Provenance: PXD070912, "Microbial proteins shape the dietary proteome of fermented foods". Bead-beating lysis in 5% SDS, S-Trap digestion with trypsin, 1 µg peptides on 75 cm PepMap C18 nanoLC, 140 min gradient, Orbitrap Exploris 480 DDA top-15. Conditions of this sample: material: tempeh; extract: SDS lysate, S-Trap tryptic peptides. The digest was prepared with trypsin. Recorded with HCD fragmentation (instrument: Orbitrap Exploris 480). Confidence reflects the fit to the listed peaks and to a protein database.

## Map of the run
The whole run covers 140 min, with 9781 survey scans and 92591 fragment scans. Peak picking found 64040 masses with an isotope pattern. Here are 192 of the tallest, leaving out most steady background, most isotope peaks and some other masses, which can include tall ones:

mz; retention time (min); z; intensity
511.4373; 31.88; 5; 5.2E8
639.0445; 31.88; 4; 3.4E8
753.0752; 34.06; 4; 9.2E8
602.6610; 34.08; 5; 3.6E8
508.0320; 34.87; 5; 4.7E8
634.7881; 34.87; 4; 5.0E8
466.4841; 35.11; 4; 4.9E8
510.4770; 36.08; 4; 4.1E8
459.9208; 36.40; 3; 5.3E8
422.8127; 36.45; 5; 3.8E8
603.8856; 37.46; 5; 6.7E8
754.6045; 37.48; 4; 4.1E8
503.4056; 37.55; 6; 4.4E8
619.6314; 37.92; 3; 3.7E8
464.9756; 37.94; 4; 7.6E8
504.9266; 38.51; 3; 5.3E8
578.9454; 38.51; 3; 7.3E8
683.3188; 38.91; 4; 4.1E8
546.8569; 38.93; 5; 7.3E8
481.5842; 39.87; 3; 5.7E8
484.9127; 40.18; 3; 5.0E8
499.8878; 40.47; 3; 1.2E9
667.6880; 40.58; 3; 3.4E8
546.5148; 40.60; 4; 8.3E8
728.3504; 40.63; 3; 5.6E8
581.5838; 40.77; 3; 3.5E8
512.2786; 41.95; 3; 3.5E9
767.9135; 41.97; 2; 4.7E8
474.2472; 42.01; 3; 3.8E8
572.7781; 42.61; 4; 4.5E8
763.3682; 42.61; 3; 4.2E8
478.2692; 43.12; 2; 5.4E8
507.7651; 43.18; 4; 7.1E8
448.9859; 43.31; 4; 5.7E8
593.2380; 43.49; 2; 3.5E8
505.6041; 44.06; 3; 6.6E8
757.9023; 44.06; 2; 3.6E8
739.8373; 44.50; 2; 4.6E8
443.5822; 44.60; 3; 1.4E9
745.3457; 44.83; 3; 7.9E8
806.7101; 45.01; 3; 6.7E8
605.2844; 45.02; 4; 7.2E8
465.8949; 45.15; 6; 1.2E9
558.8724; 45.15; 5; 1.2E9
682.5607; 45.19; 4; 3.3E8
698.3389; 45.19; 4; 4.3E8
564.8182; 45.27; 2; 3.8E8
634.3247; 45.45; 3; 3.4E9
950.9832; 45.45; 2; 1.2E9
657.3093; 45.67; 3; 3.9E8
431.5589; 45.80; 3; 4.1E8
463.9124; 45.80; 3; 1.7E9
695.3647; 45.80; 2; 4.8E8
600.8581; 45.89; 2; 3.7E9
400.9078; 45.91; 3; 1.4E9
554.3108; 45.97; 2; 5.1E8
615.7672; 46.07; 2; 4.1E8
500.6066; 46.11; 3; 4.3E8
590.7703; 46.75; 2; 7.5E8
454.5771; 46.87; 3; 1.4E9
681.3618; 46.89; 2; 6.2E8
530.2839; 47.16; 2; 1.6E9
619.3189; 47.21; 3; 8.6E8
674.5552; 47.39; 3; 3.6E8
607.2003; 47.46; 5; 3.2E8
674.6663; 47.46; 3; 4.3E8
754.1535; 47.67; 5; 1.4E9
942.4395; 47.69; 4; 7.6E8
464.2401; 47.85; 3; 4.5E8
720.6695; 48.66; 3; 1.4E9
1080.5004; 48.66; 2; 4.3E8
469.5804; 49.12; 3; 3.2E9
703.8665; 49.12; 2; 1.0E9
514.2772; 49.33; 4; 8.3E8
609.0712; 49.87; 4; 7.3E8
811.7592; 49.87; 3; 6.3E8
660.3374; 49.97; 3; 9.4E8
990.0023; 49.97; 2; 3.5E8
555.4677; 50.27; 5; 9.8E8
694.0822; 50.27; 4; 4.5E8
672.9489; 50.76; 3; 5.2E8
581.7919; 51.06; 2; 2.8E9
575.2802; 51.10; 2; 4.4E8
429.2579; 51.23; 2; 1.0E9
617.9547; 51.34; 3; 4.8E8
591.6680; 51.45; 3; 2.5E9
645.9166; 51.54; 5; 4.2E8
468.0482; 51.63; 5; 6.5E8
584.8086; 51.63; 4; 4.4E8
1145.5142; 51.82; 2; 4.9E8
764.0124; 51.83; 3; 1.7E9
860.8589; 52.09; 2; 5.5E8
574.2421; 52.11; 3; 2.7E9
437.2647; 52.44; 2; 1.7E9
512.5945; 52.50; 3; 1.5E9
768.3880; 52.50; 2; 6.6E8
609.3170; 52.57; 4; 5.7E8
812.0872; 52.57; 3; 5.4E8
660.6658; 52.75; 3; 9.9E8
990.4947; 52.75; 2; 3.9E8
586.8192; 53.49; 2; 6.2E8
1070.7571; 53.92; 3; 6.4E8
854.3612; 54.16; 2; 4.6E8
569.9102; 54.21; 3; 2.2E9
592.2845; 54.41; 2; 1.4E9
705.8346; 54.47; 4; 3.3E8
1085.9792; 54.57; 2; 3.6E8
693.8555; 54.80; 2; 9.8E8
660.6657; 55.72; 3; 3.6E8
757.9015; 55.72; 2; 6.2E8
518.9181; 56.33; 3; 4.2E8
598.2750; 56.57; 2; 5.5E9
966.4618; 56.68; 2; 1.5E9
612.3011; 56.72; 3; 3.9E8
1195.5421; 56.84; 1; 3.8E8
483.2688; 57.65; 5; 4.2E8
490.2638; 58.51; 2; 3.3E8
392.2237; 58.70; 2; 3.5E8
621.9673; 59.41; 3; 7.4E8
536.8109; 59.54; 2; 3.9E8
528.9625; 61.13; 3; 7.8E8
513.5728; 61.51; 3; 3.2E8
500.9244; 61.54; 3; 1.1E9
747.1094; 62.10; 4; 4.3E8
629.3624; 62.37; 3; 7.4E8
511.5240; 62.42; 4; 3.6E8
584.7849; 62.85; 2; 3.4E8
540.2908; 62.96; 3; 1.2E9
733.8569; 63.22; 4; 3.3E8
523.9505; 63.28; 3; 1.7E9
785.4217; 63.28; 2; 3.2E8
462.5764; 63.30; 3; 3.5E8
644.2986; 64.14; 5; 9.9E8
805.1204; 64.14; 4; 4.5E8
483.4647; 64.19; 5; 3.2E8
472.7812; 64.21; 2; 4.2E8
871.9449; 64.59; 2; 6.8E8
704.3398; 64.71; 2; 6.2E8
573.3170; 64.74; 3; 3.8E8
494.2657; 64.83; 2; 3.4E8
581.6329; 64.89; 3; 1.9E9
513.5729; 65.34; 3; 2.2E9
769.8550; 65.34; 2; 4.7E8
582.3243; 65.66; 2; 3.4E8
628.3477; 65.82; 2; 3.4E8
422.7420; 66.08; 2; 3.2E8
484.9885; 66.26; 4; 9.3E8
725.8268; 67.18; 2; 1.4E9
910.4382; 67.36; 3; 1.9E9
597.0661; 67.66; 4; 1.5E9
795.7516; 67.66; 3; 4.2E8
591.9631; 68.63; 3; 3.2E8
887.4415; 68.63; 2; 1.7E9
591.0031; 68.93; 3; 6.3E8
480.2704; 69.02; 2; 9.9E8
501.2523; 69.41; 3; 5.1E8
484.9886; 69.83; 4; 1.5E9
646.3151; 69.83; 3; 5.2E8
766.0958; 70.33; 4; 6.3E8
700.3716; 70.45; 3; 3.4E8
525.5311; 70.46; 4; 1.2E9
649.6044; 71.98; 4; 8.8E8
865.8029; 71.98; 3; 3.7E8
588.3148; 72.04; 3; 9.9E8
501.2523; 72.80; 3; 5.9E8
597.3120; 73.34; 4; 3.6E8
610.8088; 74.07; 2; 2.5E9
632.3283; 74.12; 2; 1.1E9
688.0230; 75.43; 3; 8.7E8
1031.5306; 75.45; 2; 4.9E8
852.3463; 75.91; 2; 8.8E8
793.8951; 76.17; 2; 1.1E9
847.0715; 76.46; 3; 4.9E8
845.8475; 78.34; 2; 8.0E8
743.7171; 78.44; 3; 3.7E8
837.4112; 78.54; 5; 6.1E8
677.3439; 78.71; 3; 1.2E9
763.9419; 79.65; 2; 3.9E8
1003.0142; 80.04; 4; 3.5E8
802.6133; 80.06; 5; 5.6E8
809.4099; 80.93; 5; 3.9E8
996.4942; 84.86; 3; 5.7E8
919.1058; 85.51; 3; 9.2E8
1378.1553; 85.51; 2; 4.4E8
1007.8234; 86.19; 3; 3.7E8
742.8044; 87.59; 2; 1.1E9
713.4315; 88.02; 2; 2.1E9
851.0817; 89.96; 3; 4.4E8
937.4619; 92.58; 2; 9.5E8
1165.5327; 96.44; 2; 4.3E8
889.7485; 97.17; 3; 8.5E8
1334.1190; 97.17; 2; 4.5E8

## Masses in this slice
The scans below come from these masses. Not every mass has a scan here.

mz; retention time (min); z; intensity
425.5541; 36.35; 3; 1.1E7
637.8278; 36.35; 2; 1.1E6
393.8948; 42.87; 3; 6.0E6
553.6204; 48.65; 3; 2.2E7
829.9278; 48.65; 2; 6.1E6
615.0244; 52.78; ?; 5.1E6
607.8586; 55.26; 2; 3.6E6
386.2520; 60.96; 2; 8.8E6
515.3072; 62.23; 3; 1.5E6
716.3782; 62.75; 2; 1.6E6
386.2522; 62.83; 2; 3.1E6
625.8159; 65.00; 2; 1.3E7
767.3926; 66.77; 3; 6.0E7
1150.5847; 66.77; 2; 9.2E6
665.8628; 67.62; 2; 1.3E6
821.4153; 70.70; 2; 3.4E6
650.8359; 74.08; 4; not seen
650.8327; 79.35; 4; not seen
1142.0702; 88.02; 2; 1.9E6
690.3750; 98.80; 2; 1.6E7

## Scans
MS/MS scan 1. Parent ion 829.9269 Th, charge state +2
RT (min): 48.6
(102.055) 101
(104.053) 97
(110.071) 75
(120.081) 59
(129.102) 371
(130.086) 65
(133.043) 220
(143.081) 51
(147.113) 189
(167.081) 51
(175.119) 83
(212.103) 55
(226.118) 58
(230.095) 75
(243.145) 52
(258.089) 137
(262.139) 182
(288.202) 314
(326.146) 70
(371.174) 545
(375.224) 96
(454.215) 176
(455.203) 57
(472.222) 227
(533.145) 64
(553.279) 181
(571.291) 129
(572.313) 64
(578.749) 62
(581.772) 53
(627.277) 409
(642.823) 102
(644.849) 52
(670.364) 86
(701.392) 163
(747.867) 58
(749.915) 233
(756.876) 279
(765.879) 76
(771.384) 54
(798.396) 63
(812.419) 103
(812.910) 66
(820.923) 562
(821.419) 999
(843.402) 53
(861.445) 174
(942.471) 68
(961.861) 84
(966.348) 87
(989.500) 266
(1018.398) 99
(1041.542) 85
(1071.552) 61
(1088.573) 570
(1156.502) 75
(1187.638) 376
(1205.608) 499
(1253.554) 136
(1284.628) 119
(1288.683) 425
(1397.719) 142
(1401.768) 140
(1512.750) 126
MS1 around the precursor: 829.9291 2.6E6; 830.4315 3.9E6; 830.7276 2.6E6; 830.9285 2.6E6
Peak identities:
147.113  y1
262.139  y2
375.224  y3
861.445  y7
989.500  y8
1088.573  y9
1187.638  y10
1288.683  y11
644.849  y11^2+
1401.768  y12
701.392  y12^2+
749.915  y13^2+
258.089  b2
371.174  b3
472.222  b4
571.291  b5
670.364  b6
1041.542  b9
1284.628  b11
642.823  b11^2+
1397.719  b12
1512.750  b13
756.876  b13^2+
129.102  y1-H2O
130.086  y1-NH3
1071.552  y9-NH3
454.215  b4-H2O
553.279  b5-H2O
747.867  b13-H2O^2+
133.043  a1
230.095  a2
820.923  parent-H2O^2+
821.419  parent-NH3^2+
102.055  Imm-E
Top hit: C(cam)PLTVVQSRNELDK
Confidence: 0.99
Next best: nothing close

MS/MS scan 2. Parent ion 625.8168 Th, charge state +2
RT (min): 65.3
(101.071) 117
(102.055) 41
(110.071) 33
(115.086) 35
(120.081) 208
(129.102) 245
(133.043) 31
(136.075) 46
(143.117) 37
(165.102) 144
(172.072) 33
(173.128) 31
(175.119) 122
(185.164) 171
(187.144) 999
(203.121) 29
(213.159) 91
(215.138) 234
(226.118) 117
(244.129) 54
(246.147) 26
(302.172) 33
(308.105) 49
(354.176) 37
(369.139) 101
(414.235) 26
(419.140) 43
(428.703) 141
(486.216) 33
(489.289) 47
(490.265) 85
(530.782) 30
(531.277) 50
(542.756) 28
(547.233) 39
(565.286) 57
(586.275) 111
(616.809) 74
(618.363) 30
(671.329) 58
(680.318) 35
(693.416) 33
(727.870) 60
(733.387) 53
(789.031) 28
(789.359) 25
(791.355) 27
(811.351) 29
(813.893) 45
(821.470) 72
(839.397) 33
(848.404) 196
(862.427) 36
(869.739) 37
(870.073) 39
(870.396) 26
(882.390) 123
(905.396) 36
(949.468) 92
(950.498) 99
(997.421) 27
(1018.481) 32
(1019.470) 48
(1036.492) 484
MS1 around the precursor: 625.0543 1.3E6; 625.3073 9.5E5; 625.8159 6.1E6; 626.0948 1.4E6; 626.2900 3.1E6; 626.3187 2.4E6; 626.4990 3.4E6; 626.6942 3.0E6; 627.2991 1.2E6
Peak identities:
246.147  y2
490.265  y4
618.363  y5
733.387  y6
862.427  y7
949.468  y8
1036.492  y9
215.138  b2
302.172  b3
1018.481  y9-H2O
1019.470  y9-NH3
187.144  a2
616.809  parent-H2O^2+
244.129  DK internal
419.140  SSED internal
102.055  Imm-E
120.081  Imm-F
Top hit: TISSEDKPFNL
Confidence: 0.99
Next best: nothing close

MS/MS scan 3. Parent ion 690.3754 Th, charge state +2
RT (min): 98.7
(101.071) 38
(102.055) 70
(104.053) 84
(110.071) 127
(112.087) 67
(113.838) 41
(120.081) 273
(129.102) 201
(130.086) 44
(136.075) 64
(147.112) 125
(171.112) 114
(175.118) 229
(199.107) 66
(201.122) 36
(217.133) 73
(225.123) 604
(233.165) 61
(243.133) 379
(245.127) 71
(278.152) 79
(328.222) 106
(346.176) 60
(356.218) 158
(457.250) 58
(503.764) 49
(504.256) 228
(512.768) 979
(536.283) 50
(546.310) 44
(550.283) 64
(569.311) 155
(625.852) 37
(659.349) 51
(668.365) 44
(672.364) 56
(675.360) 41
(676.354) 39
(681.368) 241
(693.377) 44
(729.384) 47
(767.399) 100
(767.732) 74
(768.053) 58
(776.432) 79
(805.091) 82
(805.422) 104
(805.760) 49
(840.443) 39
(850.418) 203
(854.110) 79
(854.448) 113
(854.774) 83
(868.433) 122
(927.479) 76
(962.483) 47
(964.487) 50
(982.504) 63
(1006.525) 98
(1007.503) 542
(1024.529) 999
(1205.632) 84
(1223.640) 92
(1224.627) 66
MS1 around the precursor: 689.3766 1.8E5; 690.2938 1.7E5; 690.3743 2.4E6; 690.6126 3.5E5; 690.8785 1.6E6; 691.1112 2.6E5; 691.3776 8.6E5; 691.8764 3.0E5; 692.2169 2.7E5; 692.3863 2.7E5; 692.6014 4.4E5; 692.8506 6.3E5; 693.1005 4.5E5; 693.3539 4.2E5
Peak identities:
175.118  y1
546.310  y5
693.377  y6
840.443  y7
927.479  y8
1024.529  y9
512.768  y9^2+
569.311  y10^2+
625.852  y11^2+
243.133  b2
356.218  b3
1205.632  b11
675.360  y6-H2O
676.354  y6-NH3
1006.525  y9-H2O
1007.503  y9-NH3
503.764  y9-H2O^2+
504.256  y9-NH3^2+
225.123  b2-H2O
102.055  a1
328.222  a3
681.368  parent-H2O^2+
112.087  Imm-R-NH3
120.081  Imm-F
Top hit: (ac)-SLIPSFFGTGRR
Confidence: 0.99
Next best: nothing close

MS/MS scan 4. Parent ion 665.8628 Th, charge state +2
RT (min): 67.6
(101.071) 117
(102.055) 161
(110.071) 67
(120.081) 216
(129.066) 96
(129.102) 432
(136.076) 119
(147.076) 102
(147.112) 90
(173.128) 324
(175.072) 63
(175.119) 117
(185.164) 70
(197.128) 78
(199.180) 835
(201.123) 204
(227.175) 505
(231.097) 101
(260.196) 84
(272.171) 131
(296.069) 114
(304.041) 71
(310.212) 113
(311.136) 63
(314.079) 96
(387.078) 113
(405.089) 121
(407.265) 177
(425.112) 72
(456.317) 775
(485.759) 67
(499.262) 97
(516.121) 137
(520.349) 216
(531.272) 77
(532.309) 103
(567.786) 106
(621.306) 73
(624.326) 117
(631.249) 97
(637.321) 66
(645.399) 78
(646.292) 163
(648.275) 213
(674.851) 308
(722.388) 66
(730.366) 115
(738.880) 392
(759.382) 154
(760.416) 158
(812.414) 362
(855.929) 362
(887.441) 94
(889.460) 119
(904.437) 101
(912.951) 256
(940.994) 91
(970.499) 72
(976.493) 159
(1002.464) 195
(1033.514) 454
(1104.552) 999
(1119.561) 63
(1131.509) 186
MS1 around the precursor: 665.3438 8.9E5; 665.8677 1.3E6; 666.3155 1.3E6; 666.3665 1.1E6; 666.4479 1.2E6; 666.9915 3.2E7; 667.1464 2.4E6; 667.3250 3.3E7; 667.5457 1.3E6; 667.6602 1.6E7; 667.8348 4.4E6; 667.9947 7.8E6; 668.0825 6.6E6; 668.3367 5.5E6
Peak identities:
147.112  y1
260.196  y2
532.309  y5
760.416  y7
889.460  y8
976.493  y9
1033.514  y10
1104.552  y11
227.175  b2
129.102  y1-H2O
199.180  a2
102.055  Imm-E
Top hit: LLAGSEDLANSLK
Confidence: 0.99
Next best: nothing close

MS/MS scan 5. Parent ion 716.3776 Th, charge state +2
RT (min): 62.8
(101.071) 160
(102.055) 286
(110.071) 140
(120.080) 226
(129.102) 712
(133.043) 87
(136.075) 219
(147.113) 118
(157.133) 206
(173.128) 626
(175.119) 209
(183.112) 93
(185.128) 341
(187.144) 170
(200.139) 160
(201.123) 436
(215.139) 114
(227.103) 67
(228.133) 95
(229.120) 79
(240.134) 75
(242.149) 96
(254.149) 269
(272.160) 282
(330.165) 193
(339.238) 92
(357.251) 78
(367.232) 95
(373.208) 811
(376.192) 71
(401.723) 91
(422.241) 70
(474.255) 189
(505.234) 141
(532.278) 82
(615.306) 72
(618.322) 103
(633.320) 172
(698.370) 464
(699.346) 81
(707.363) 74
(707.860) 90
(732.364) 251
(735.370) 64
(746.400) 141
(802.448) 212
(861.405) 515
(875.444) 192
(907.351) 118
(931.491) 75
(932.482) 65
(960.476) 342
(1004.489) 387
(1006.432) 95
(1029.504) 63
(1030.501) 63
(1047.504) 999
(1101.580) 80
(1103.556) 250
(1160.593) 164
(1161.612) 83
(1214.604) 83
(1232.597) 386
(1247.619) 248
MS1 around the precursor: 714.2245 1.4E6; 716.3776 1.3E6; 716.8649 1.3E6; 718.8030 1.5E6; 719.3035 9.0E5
Peak identities:
175.119  y1
376.192  y3
505.234  y4
618.322  y5
732.364  y6
861.405  y7
960.476  y8
1047.504  y9
1160.593  y10
1247.619  y11
185.128  b2
272.160  b3
1029.504  y9-H2O
615.306  y11-H2O^2+
254.149  b3-H2O
367.232  b4-H2O
157.133  a2
707.363  parent-H2O^2+
707.860  parent-NH3^2+
330.165  IES internal
102.055  Imm-E
1030.501  y9-H2O M+1
Top hit: LASISVENIESNR
Confidence: 0.99
Next best: nothing close

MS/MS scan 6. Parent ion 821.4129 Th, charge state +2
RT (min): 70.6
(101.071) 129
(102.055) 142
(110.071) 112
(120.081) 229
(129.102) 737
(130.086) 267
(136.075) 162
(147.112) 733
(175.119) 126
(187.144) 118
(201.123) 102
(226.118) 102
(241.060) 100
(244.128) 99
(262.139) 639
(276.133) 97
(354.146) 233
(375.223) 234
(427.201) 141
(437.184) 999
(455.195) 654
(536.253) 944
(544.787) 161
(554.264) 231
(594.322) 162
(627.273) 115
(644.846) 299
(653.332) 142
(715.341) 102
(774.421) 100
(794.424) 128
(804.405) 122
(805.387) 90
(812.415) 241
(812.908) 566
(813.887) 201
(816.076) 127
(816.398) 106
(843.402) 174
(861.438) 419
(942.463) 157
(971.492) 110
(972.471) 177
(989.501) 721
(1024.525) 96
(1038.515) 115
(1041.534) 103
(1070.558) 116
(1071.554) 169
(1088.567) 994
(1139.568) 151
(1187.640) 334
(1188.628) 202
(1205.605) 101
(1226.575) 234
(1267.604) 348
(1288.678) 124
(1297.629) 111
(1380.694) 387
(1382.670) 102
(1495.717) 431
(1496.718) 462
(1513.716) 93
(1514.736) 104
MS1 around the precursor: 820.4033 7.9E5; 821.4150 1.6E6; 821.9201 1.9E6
Against scan 1, the neutral mass is about 17.03 Da lighter. Shared peaks include that scan's y2, y3, y7, y8, y9, y10, y11 and y11^2+. Moved by the same mass: scan 1's b3 to 354.146, b4 to 455.195, b5 to 554.264, b6 to 653.332, b9 to 1024.525.
Peak identities:
147.112  y1
262.139  y2
375.223  y3
861.438  y7
989.501  y8
1088.567  y9
544.787  y9^2+
1187.640  y10
594.322  y10^2+
1288.678  y11
644.846  y11^2+
354.146  b3
455.195  b4
554.264  b5
653.332  b6
1024.525  b9
1267.604  b11
1380.694  b12
1495.717  b13
129.102  y1-H2O
130.086  y1-NH3
244.128  y2-H2O
971.492  y8-H2O
972.471  y8-NH3
1070.558  y9-H2O
437.184  b4-H2O
536.253  b5-H2O
427.201  a4
812.415  parent-H2O^2+
812.908  parent-NH3^2+
201.123  TV internal
101.071  Imm-Q
102.055  Imm-E
1496.718  b13 M+1
Top hit: C(pyrocam)PLTVVQSRNELDK
Confidence: 0.75
Next best: nothing close

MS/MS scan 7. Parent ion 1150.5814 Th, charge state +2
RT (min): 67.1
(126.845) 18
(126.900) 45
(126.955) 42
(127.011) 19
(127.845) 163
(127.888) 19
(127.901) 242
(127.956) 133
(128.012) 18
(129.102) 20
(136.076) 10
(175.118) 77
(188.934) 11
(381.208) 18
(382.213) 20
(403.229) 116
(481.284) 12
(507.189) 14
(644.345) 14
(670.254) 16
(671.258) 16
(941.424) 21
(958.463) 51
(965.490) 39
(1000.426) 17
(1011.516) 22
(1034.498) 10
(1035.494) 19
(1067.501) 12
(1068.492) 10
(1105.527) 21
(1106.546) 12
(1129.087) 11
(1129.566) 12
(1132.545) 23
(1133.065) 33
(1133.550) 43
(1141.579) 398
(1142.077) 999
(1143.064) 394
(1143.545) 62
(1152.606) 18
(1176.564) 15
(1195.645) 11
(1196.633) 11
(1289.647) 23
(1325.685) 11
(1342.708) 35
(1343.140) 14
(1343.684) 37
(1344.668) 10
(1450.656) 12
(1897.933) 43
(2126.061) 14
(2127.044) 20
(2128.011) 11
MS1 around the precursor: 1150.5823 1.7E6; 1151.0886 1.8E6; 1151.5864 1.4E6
Peak identities:
175.118  y1
403.229  y3
958.463  y9
1105.527  y10
1176.564  y11
1289.647  y12
965.490  y17^2+
1011.516  b8
1195.645  b10
1342.708  b11
1897.933  b17
2126.061  b19
941.424  y9-NH3
1325.685  b11-NH3
1141.579  parent-H2O^2+
1142.077  parent-NH3^2+
Top hit: QIERQVQELAFPGSAQDVER
Confidence: 0.90
Next best: nothing close

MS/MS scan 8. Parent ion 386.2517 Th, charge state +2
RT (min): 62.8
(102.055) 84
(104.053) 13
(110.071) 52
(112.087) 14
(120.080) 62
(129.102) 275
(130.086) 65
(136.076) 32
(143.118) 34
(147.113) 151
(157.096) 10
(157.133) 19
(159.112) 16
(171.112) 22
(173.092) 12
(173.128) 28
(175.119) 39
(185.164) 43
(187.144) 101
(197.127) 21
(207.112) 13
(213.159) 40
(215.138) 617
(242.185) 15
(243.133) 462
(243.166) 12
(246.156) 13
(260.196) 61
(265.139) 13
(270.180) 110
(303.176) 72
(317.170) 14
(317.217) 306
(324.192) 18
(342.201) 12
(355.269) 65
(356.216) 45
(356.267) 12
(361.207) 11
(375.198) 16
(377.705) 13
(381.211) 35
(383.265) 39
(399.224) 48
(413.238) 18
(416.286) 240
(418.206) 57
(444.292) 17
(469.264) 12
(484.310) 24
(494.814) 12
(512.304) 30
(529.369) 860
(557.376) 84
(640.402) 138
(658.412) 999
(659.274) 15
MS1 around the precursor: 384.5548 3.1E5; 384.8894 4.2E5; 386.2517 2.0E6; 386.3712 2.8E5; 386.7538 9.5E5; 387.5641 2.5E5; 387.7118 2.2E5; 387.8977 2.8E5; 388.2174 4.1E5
Peak identities:
147.113  y1
260.196  y2
317.217  y3
416.286  y4
529.369  y5
658.412  y6
243.133  b2
356.216  b3
512.304  b5
129.102  y1-H2O
130.086  y1-NH3
242.185  y2-H2O
640.402  y6-H2O
215.138  a2
484.310  a5
143.118  GI-CO internal
157.096  VG internal
171.112  GI internal
185.164  LV-CO internal
213.159  LV internal
270.180  LVG internal
324.192  ELV-H2O internal
342.201  ELV internal
383.265  LVGI internal
399.224  ELVG internal
102.055  Imm-E
Top hit: IELVGIK
Confidence: 0.50
Next best: IELVGLK (confidence 0.50)

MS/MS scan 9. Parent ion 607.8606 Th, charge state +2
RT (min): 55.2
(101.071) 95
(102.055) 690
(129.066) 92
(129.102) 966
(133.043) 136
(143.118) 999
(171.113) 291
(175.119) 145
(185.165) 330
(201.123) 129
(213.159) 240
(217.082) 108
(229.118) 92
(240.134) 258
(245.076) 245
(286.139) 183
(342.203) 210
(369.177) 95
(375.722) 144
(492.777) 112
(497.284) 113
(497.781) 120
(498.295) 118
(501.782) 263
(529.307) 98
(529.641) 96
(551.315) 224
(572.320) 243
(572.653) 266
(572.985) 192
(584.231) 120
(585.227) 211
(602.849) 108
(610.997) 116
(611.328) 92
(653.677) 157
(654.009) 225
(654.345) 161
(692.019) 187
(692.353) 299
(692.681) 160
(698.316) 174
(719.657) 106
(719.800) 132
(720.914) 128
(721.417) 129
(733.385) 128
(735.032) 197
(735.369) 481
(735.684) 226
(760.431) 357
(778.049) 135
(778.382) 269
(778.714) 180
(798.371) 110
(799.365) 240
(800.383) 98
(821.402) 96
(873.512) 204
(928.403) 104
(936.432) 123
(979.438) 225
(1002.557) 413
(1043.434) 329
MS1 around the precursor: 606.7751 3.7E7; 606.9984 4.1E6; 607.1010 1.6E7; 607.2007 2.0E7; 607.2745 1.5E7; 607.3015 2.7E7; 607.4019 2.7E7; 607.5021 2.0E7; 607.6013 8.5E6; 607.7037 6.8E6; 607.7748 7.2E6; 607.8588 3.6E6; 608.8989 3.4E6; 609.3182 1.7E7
Peak identities:
175.119  y1
760.431  y6
873.512  y7
1002.557  y8
501.782  y8^2+
551.315  y9^2+
213.159  b2
342.203  b3
492.777  y8-H2O^2+
185.165  a2
101.071  Imm-Q
102.055  Imm-E
Top hit: IVELSKEQIR
Confidence: 0.50
Next best: IVEISKEQIR (confidence 0.50)

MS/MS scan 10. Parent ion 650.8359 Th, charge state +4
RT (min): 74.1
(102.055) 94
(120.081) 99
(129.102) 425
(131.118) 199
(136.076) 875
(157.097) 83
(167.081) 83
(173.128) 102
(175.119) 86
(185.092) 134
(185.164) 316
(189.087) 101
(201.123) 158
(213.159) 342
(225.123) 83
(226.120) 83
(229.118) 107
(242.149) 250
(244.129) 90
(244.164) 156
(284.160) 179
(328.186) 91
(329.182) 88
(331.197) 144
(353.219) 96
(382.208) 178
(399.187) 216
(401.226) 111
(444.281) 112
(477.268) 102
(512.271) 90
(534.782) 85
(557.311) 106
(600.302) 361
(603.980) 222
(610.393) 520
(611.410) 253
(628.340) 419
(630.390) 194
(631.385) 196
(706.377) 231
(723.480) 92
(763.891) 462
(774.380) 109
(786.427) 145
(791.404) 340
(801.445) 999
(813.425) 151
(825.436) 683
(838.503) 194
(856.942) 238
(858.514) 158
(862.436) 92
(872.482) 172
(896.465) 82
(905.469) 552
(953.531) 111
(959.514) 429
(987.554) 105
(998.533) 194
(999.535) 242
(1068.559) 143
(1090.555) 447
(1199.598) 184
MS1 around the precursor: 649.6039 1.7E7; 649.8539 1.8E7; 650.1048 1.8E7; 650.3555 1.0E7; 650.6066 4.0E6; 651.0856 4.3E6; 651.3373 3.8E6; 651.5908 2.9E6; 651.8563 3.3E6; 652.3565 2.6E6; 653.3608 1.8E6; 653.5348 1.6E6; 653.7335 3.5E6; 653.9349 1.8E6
Peak identities:
175.119  y1
825.436  y7
953.531  y8
477.268  y8^2+
1068.559  y9
534.782  y9^2+
1199.598  y10
600.302  y10^2+
706.377  y12^2+
763.891  y13^2+
813.425  y14^2+
856.942  y15^2+
905.469  y16^2+
603.980  y16^3+
628.340  b6
791.404  b7
896.465  y16-H2O^2+
774.380  b7-NH3
284.160  PSV internal
328.186  VDL internal
399.187  PSVD internal
512.271  PSVDL internal
136.076  Imm-Y
Top hit: SNKINAYPSVDLVMDKPNGPVWR
Confidence: 0.99
Next best: nothing close

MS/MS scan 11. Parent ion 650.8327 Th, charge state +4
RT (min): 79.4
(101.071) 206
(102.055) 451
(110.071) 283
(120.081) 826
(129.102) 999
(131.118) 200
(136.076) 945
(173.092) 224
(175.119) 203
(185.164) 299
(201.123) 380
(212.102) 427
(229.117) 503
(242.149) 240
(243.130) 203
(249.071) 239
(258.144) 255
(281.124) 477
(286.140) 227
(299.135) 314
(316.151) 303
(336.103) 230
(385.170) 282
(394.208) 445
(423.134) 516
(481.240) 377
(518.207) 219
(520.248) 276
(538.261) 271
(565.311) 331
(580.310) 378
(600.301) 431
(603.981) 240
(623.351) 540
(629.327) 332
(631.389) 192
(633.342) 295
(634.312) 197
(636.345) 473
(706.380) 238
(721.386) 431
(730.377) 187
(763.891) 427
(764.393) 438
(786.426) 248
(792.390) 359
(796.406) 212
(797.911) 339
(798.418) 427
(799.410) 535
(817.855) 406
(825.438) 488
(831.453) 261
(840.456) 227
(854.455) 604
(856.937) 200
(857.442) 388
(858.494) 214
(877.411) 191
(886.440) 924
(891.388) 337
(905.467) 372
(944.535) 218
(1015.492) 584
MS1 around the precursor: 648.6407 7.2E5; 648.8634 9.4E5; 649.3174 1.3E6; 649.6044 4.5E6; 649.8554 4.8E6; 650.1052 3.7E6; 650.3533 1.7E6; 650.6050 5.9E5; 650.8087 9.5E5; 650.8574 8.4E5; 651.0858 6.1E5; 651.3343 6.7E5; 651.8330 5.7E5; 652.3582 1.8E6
Same precursor as scan 10, but 5 min later. Recurring here: scan 10's y1, y7, y10^2+, y12^2+, y13^2+, y15^2+, y16^2+ and y16^3+.
Peak identities:
175.119  y1
825.438  y7
600.301  y10^2+
706.380  y12^2+
763.891  y13^2+
856.937  y15^2+
905.467  y16^2+
603.981  y16^3+
136.076  Imm-Y
764.393  y13^2+ M+1
857.442  y15^2+ M+1
Top hit: SNKINAYPSVDLVMDKPNGPVWR
Confidence: 0.80
Next best: nothing close

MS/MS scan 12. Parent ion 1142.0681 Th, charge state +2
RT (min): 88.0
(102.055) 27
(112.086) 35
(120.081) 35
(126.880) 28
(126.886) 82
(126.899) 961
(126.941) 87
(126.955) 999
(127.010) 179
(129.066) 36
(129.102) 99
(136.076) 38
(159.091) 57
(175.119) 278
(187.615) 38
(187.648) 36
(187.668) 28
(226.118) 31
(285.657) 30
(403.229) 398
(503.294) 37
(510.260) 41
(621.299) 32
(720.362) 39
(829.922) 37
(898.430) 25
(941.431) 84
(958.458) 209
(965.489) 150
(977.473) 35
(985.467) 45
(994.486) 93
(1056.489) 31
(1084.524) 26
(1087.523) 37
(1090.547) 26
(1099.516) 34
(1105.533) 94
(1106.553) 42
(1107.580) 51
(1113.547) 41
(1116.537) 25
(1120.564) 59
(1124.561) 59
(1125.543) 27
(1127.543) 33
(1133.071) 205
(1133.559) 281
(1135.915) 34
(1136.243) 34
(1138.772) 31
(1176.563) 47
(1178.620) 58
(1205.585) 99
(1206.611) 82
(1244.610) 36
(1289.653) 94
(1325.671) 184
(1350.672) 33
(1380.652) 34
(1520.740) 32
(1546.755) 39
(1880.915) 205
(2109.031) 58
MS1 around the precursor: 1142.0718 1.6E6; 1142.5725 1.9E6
Compared with scan 7, the neutral mass is about 17.03 Da lighter. Recurring here: scan 7's y1, y3, y9, y10, y11, y12 and y17^2+. Moved by the same mass: scan 7's b8 to 994.486, b10 to 1178.620, b11 to 1325.671, b17 to 1880.915, b19 to 2109.031.
Peak identities:
175.119  y1
403.229  y3
958.458  y9
1105.533  y10
1176.563  y11
1289.653  y12
1546.755  y14
965.489  y17^2+
510.260  b4
994.486  b8
1107.580  b9
1178.620  b10
1325.671  b11
1880.915  b17
2109.031  b19
941.431  y9-NH3
1087.523  y10-H2O
621.299  b5-NH3
720.362  b6-NH3
977.473  b8-NH3
1090.547  b9-NH3
1133.071  parent-H2O^2+
1133.559  parent-NH3^2+
102.055  Imm-E
112.086  Imm-R-NH3
120.081  Imm-F
Top hit: (pyro)-QIERQVQELAFPGSAQDVER
Confidence: 0.90
Next best: nothing close

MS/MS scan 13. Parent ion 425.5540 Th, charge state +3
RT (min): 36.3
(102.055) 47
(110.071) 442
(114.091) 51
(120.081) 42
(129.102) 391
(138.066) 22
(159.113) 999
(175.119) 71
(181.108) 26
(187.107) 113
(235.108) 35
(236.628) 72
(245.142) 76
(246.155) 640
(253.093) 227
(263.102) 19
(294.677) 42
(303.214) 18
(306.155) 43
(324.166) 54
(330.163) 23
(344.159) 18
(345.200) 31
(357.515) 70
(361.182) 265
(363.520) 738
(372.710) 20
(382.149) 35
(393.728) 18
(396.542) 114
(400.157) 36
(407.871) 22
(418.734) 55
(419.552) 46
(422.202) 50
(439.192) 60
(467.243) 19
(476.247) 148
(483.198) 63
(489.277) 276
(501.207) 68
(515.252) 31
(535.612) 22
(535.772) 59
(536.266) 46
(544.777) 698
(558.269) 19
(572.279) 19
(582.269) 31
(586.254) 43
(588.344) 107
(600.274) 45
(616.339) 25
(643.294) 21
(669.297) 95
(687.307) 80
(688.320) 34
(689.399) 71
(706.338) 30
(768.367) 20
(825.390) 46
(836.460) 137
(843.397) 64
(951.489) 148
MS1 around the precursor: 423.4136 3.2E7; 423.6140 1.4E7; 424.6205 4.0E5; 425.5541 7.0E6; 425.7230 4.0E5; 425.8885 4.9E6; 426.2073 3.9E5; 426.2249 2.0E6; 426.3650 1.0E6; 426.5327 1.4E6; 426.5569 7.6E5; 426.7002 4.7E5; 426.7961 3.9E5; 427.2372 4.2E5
Peak identities:
175.119  y1
246.155  y2
361.182  y3
489.277  y4
245.142  y4^2+
588.344  y5
294.677  y5^2+
689.399  y6
345.200  y6^2+
836.460  y7
418.734  y7^2+
951.489  y8
476.247  y8^2+
544.777  y9^2+
363.520  y9^3+
396.542  y10^3+
187.107  b2
324.166  b3
439.192  b4
687.307  b6
344.159  b6^2+
515.252  b9^2+
236.628  y4-NH3^2+
467.243  y8-H2O^2+
535.772  y9-H2O^2+
536.266  y9-NH3^2+
306.155  b3-H2O
669.297  b6-H2O
768.367  b7-H2O
159.113  a2
419.552  parent-H2O^3+
235.108  DF-CO internal
253.093  HD internal
263.102  DF internal
501.207  HDFT internal
110.071  Imm-H
120.081  Imm-F
Top hit: SVHDFTVKDAR
Confidence: 0.99
Next best: nothing close

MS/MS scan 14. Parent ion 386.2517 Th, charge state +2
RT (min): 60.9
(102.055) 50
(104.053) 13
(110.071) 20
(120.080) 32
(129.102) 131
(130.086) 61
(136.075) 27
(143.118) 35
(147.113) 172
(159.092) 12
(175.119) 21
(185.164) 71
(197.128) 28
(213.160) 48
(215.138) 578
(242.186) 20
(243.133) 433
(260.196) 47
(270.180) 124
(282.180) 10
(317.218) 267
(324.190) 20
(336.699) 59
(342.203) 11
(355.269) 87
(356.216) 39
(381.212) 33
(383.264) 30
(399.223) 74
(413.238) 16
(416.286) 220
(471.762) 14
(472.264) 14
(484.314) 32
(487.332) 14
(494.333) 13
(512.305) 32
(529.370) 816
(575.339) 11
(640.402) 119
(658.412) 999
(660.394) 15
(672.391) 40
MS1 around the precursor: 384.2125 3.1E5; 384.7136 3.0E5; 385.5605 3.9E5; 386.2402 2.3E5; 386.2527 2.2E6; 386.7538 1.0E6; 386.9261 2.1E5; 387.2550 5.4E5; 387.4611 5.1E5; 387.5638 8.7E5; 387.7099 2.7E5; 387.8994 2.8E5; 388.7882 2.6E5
Peak identities:
147.113  y1
260.196  y2
317.218  y3
416.286  y4
529.370  y5
658.412  y6
243.133  b2
356.216  b3
512.305  b5
129.102  y1-H2O
130.086  y1-NH3
242.186  y2-H2O
640.402  y6-H2O
215.138  a2
484.314  a5
185.164  LV-CO internal
213.160  LV internal
270.180  LVG internal
324.190  ELV-H2O internal
342.203  ELV internal
383.264  LVGI internal
399.223  ELVG internal
102.055  Imm-E
Top hit: IELVGIK
Confidence: 0.50
Next best: IELVGLK (confidence 0.50)

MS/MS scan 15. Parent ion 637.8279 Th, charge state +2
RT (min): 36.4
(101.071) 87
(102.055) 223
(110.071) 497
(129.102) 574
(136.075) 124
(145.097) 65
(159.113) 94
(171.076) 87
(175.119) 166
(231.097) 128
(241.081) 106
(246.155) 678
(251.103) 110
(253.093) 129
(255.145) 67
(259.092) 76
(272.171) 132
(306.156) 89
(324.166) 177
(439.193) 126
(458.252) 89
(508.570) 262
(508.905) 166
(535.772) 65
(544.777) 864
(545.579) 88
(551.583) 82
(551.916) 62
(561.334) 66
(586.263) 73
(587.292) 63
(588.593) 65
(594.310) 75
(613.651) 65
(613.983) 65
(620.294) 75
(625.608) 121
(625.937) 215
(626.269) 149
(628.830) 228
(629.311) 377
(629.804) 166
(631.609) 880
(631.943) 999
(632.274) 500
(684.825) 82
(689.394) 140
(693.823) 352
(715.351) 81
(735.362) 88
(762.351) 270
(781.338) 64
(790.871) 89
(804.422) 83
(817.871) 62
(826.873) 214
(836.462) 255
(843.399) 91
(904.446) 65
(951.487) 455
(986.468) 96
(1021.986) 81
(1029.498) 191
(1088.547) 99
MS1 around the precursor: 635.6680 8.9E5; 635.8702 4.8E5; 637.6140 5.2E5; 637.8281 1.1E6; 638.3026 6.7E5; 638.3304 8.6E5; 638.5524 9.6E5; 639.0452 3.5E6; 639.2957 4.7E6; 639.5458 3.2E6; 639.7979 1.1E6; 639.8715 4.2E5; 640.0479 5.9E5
Same neutral mass as scan 13, in a different charge state and at about the same time. Shared peaks include that scan's b3, b4, y1, y2, y6, y7, y8 and y9^2+.
Peak identities:
175.119  y1
246.155  y2
689.394  y6
836.462  y7
951.487  y8
1088.547  y9
544.777  y9^2+
594.310  y10^2+
324.166  b3
439.193  b4
586.263  b5
1029.498  b9
535.772  y9-H2O^2+
306.156  b3-H2O
159.113  a2
629.311  parent-NH3^2+
110.071  Imm-H
Top hit: SVHDFTVKDAR
Confidence: 0.99
Next best: nothing close

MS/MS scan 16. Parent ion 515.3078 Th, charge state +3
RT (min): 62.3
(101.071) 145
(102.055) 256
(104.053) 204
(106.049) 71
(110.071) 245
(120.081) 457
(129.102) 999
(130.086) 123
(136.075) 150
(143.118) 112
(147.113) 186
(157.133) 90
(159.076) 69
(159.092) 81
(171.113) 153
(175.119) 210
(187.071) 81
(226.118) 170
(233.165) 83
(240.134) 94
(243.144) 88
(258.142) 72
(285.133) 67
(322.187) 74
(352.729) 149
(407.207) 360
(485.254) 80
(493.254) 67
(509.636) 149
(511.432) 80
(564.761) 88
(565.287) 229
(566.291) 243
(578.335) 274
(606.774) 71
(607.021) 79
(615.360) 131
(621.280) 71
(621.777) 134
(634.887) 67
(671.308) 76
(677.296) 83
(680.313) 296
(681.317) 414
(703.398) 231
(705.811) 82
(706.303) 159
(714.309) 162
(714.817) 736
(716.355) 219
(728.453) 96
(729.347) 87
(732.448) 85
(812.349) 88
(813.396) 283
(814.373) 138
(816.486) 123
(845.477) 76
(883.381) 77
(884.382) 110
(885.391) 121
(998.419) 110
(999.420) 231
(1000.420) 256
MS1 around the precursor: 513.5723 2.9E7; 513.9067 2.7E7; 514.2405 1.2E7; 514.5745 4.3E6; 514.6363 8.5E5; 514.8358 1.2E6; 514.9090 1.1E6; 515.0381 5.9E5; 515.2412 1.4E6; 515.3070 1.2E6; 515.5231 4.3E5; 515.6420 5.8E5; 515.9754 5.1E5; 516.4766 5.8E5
Peak identities:
147.113  y1
703.398  y6
816.486  y7
615.360  b5
578.335  b10^2+
634.887  b11^2+
129.102  y1-H2O
130.086  y1-NH3
258.142  y2-H2O
509.636  parent-NH3^3+
102.055  Imm-E
120.081  Imm-F
Top hit: KFIPEIIGKEIEK
Confidence: 0.99
Next best: nothing close

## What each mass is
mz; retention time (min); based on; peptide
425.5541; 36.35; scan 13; SVHDFTVKDAR
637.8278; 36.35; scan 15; SVHDFTVKDAR
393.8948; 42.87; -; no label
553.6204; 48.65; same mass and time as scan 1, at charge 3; C(cam)PLTVVQSRNELDK
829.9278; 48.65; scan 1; C(cam)PLTVVQSRNELDK
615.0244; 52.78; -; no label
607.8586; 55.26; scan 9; IVELSKEQIR (I or L uncertain)
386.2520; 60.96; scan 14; IELVGIK (I or L uncertain)
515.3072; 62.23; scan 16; KFIPEIIGKEIEK
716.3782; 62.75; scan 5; LASISVENIESNR
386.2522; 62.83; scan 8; IELVGIK (I or L uncertain)
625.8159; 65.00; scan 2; TISSEDKPFNL
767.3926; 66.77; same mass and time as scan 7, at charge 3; QIERQVQELAFPGSAQDVER
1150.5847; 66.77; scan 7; QIERQVQELAFPGSAQDVER
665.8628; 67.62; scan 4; LLAGSEDLANSLK
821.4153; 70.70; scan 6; C(pyrocam)PLTVVQSRNELDK (uncertain)
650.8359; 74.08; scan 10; SNKINAYPSVDLVMDKPNGPVWR
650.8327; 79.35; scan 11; SNKINAYPSVDLVMDKPNGPVWR (uncertain)
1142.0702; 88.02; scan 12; (pyro)-QIERQVQELAFPGSAQDVER
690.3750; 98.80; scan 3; (ac)-SLIPSFFGTGRR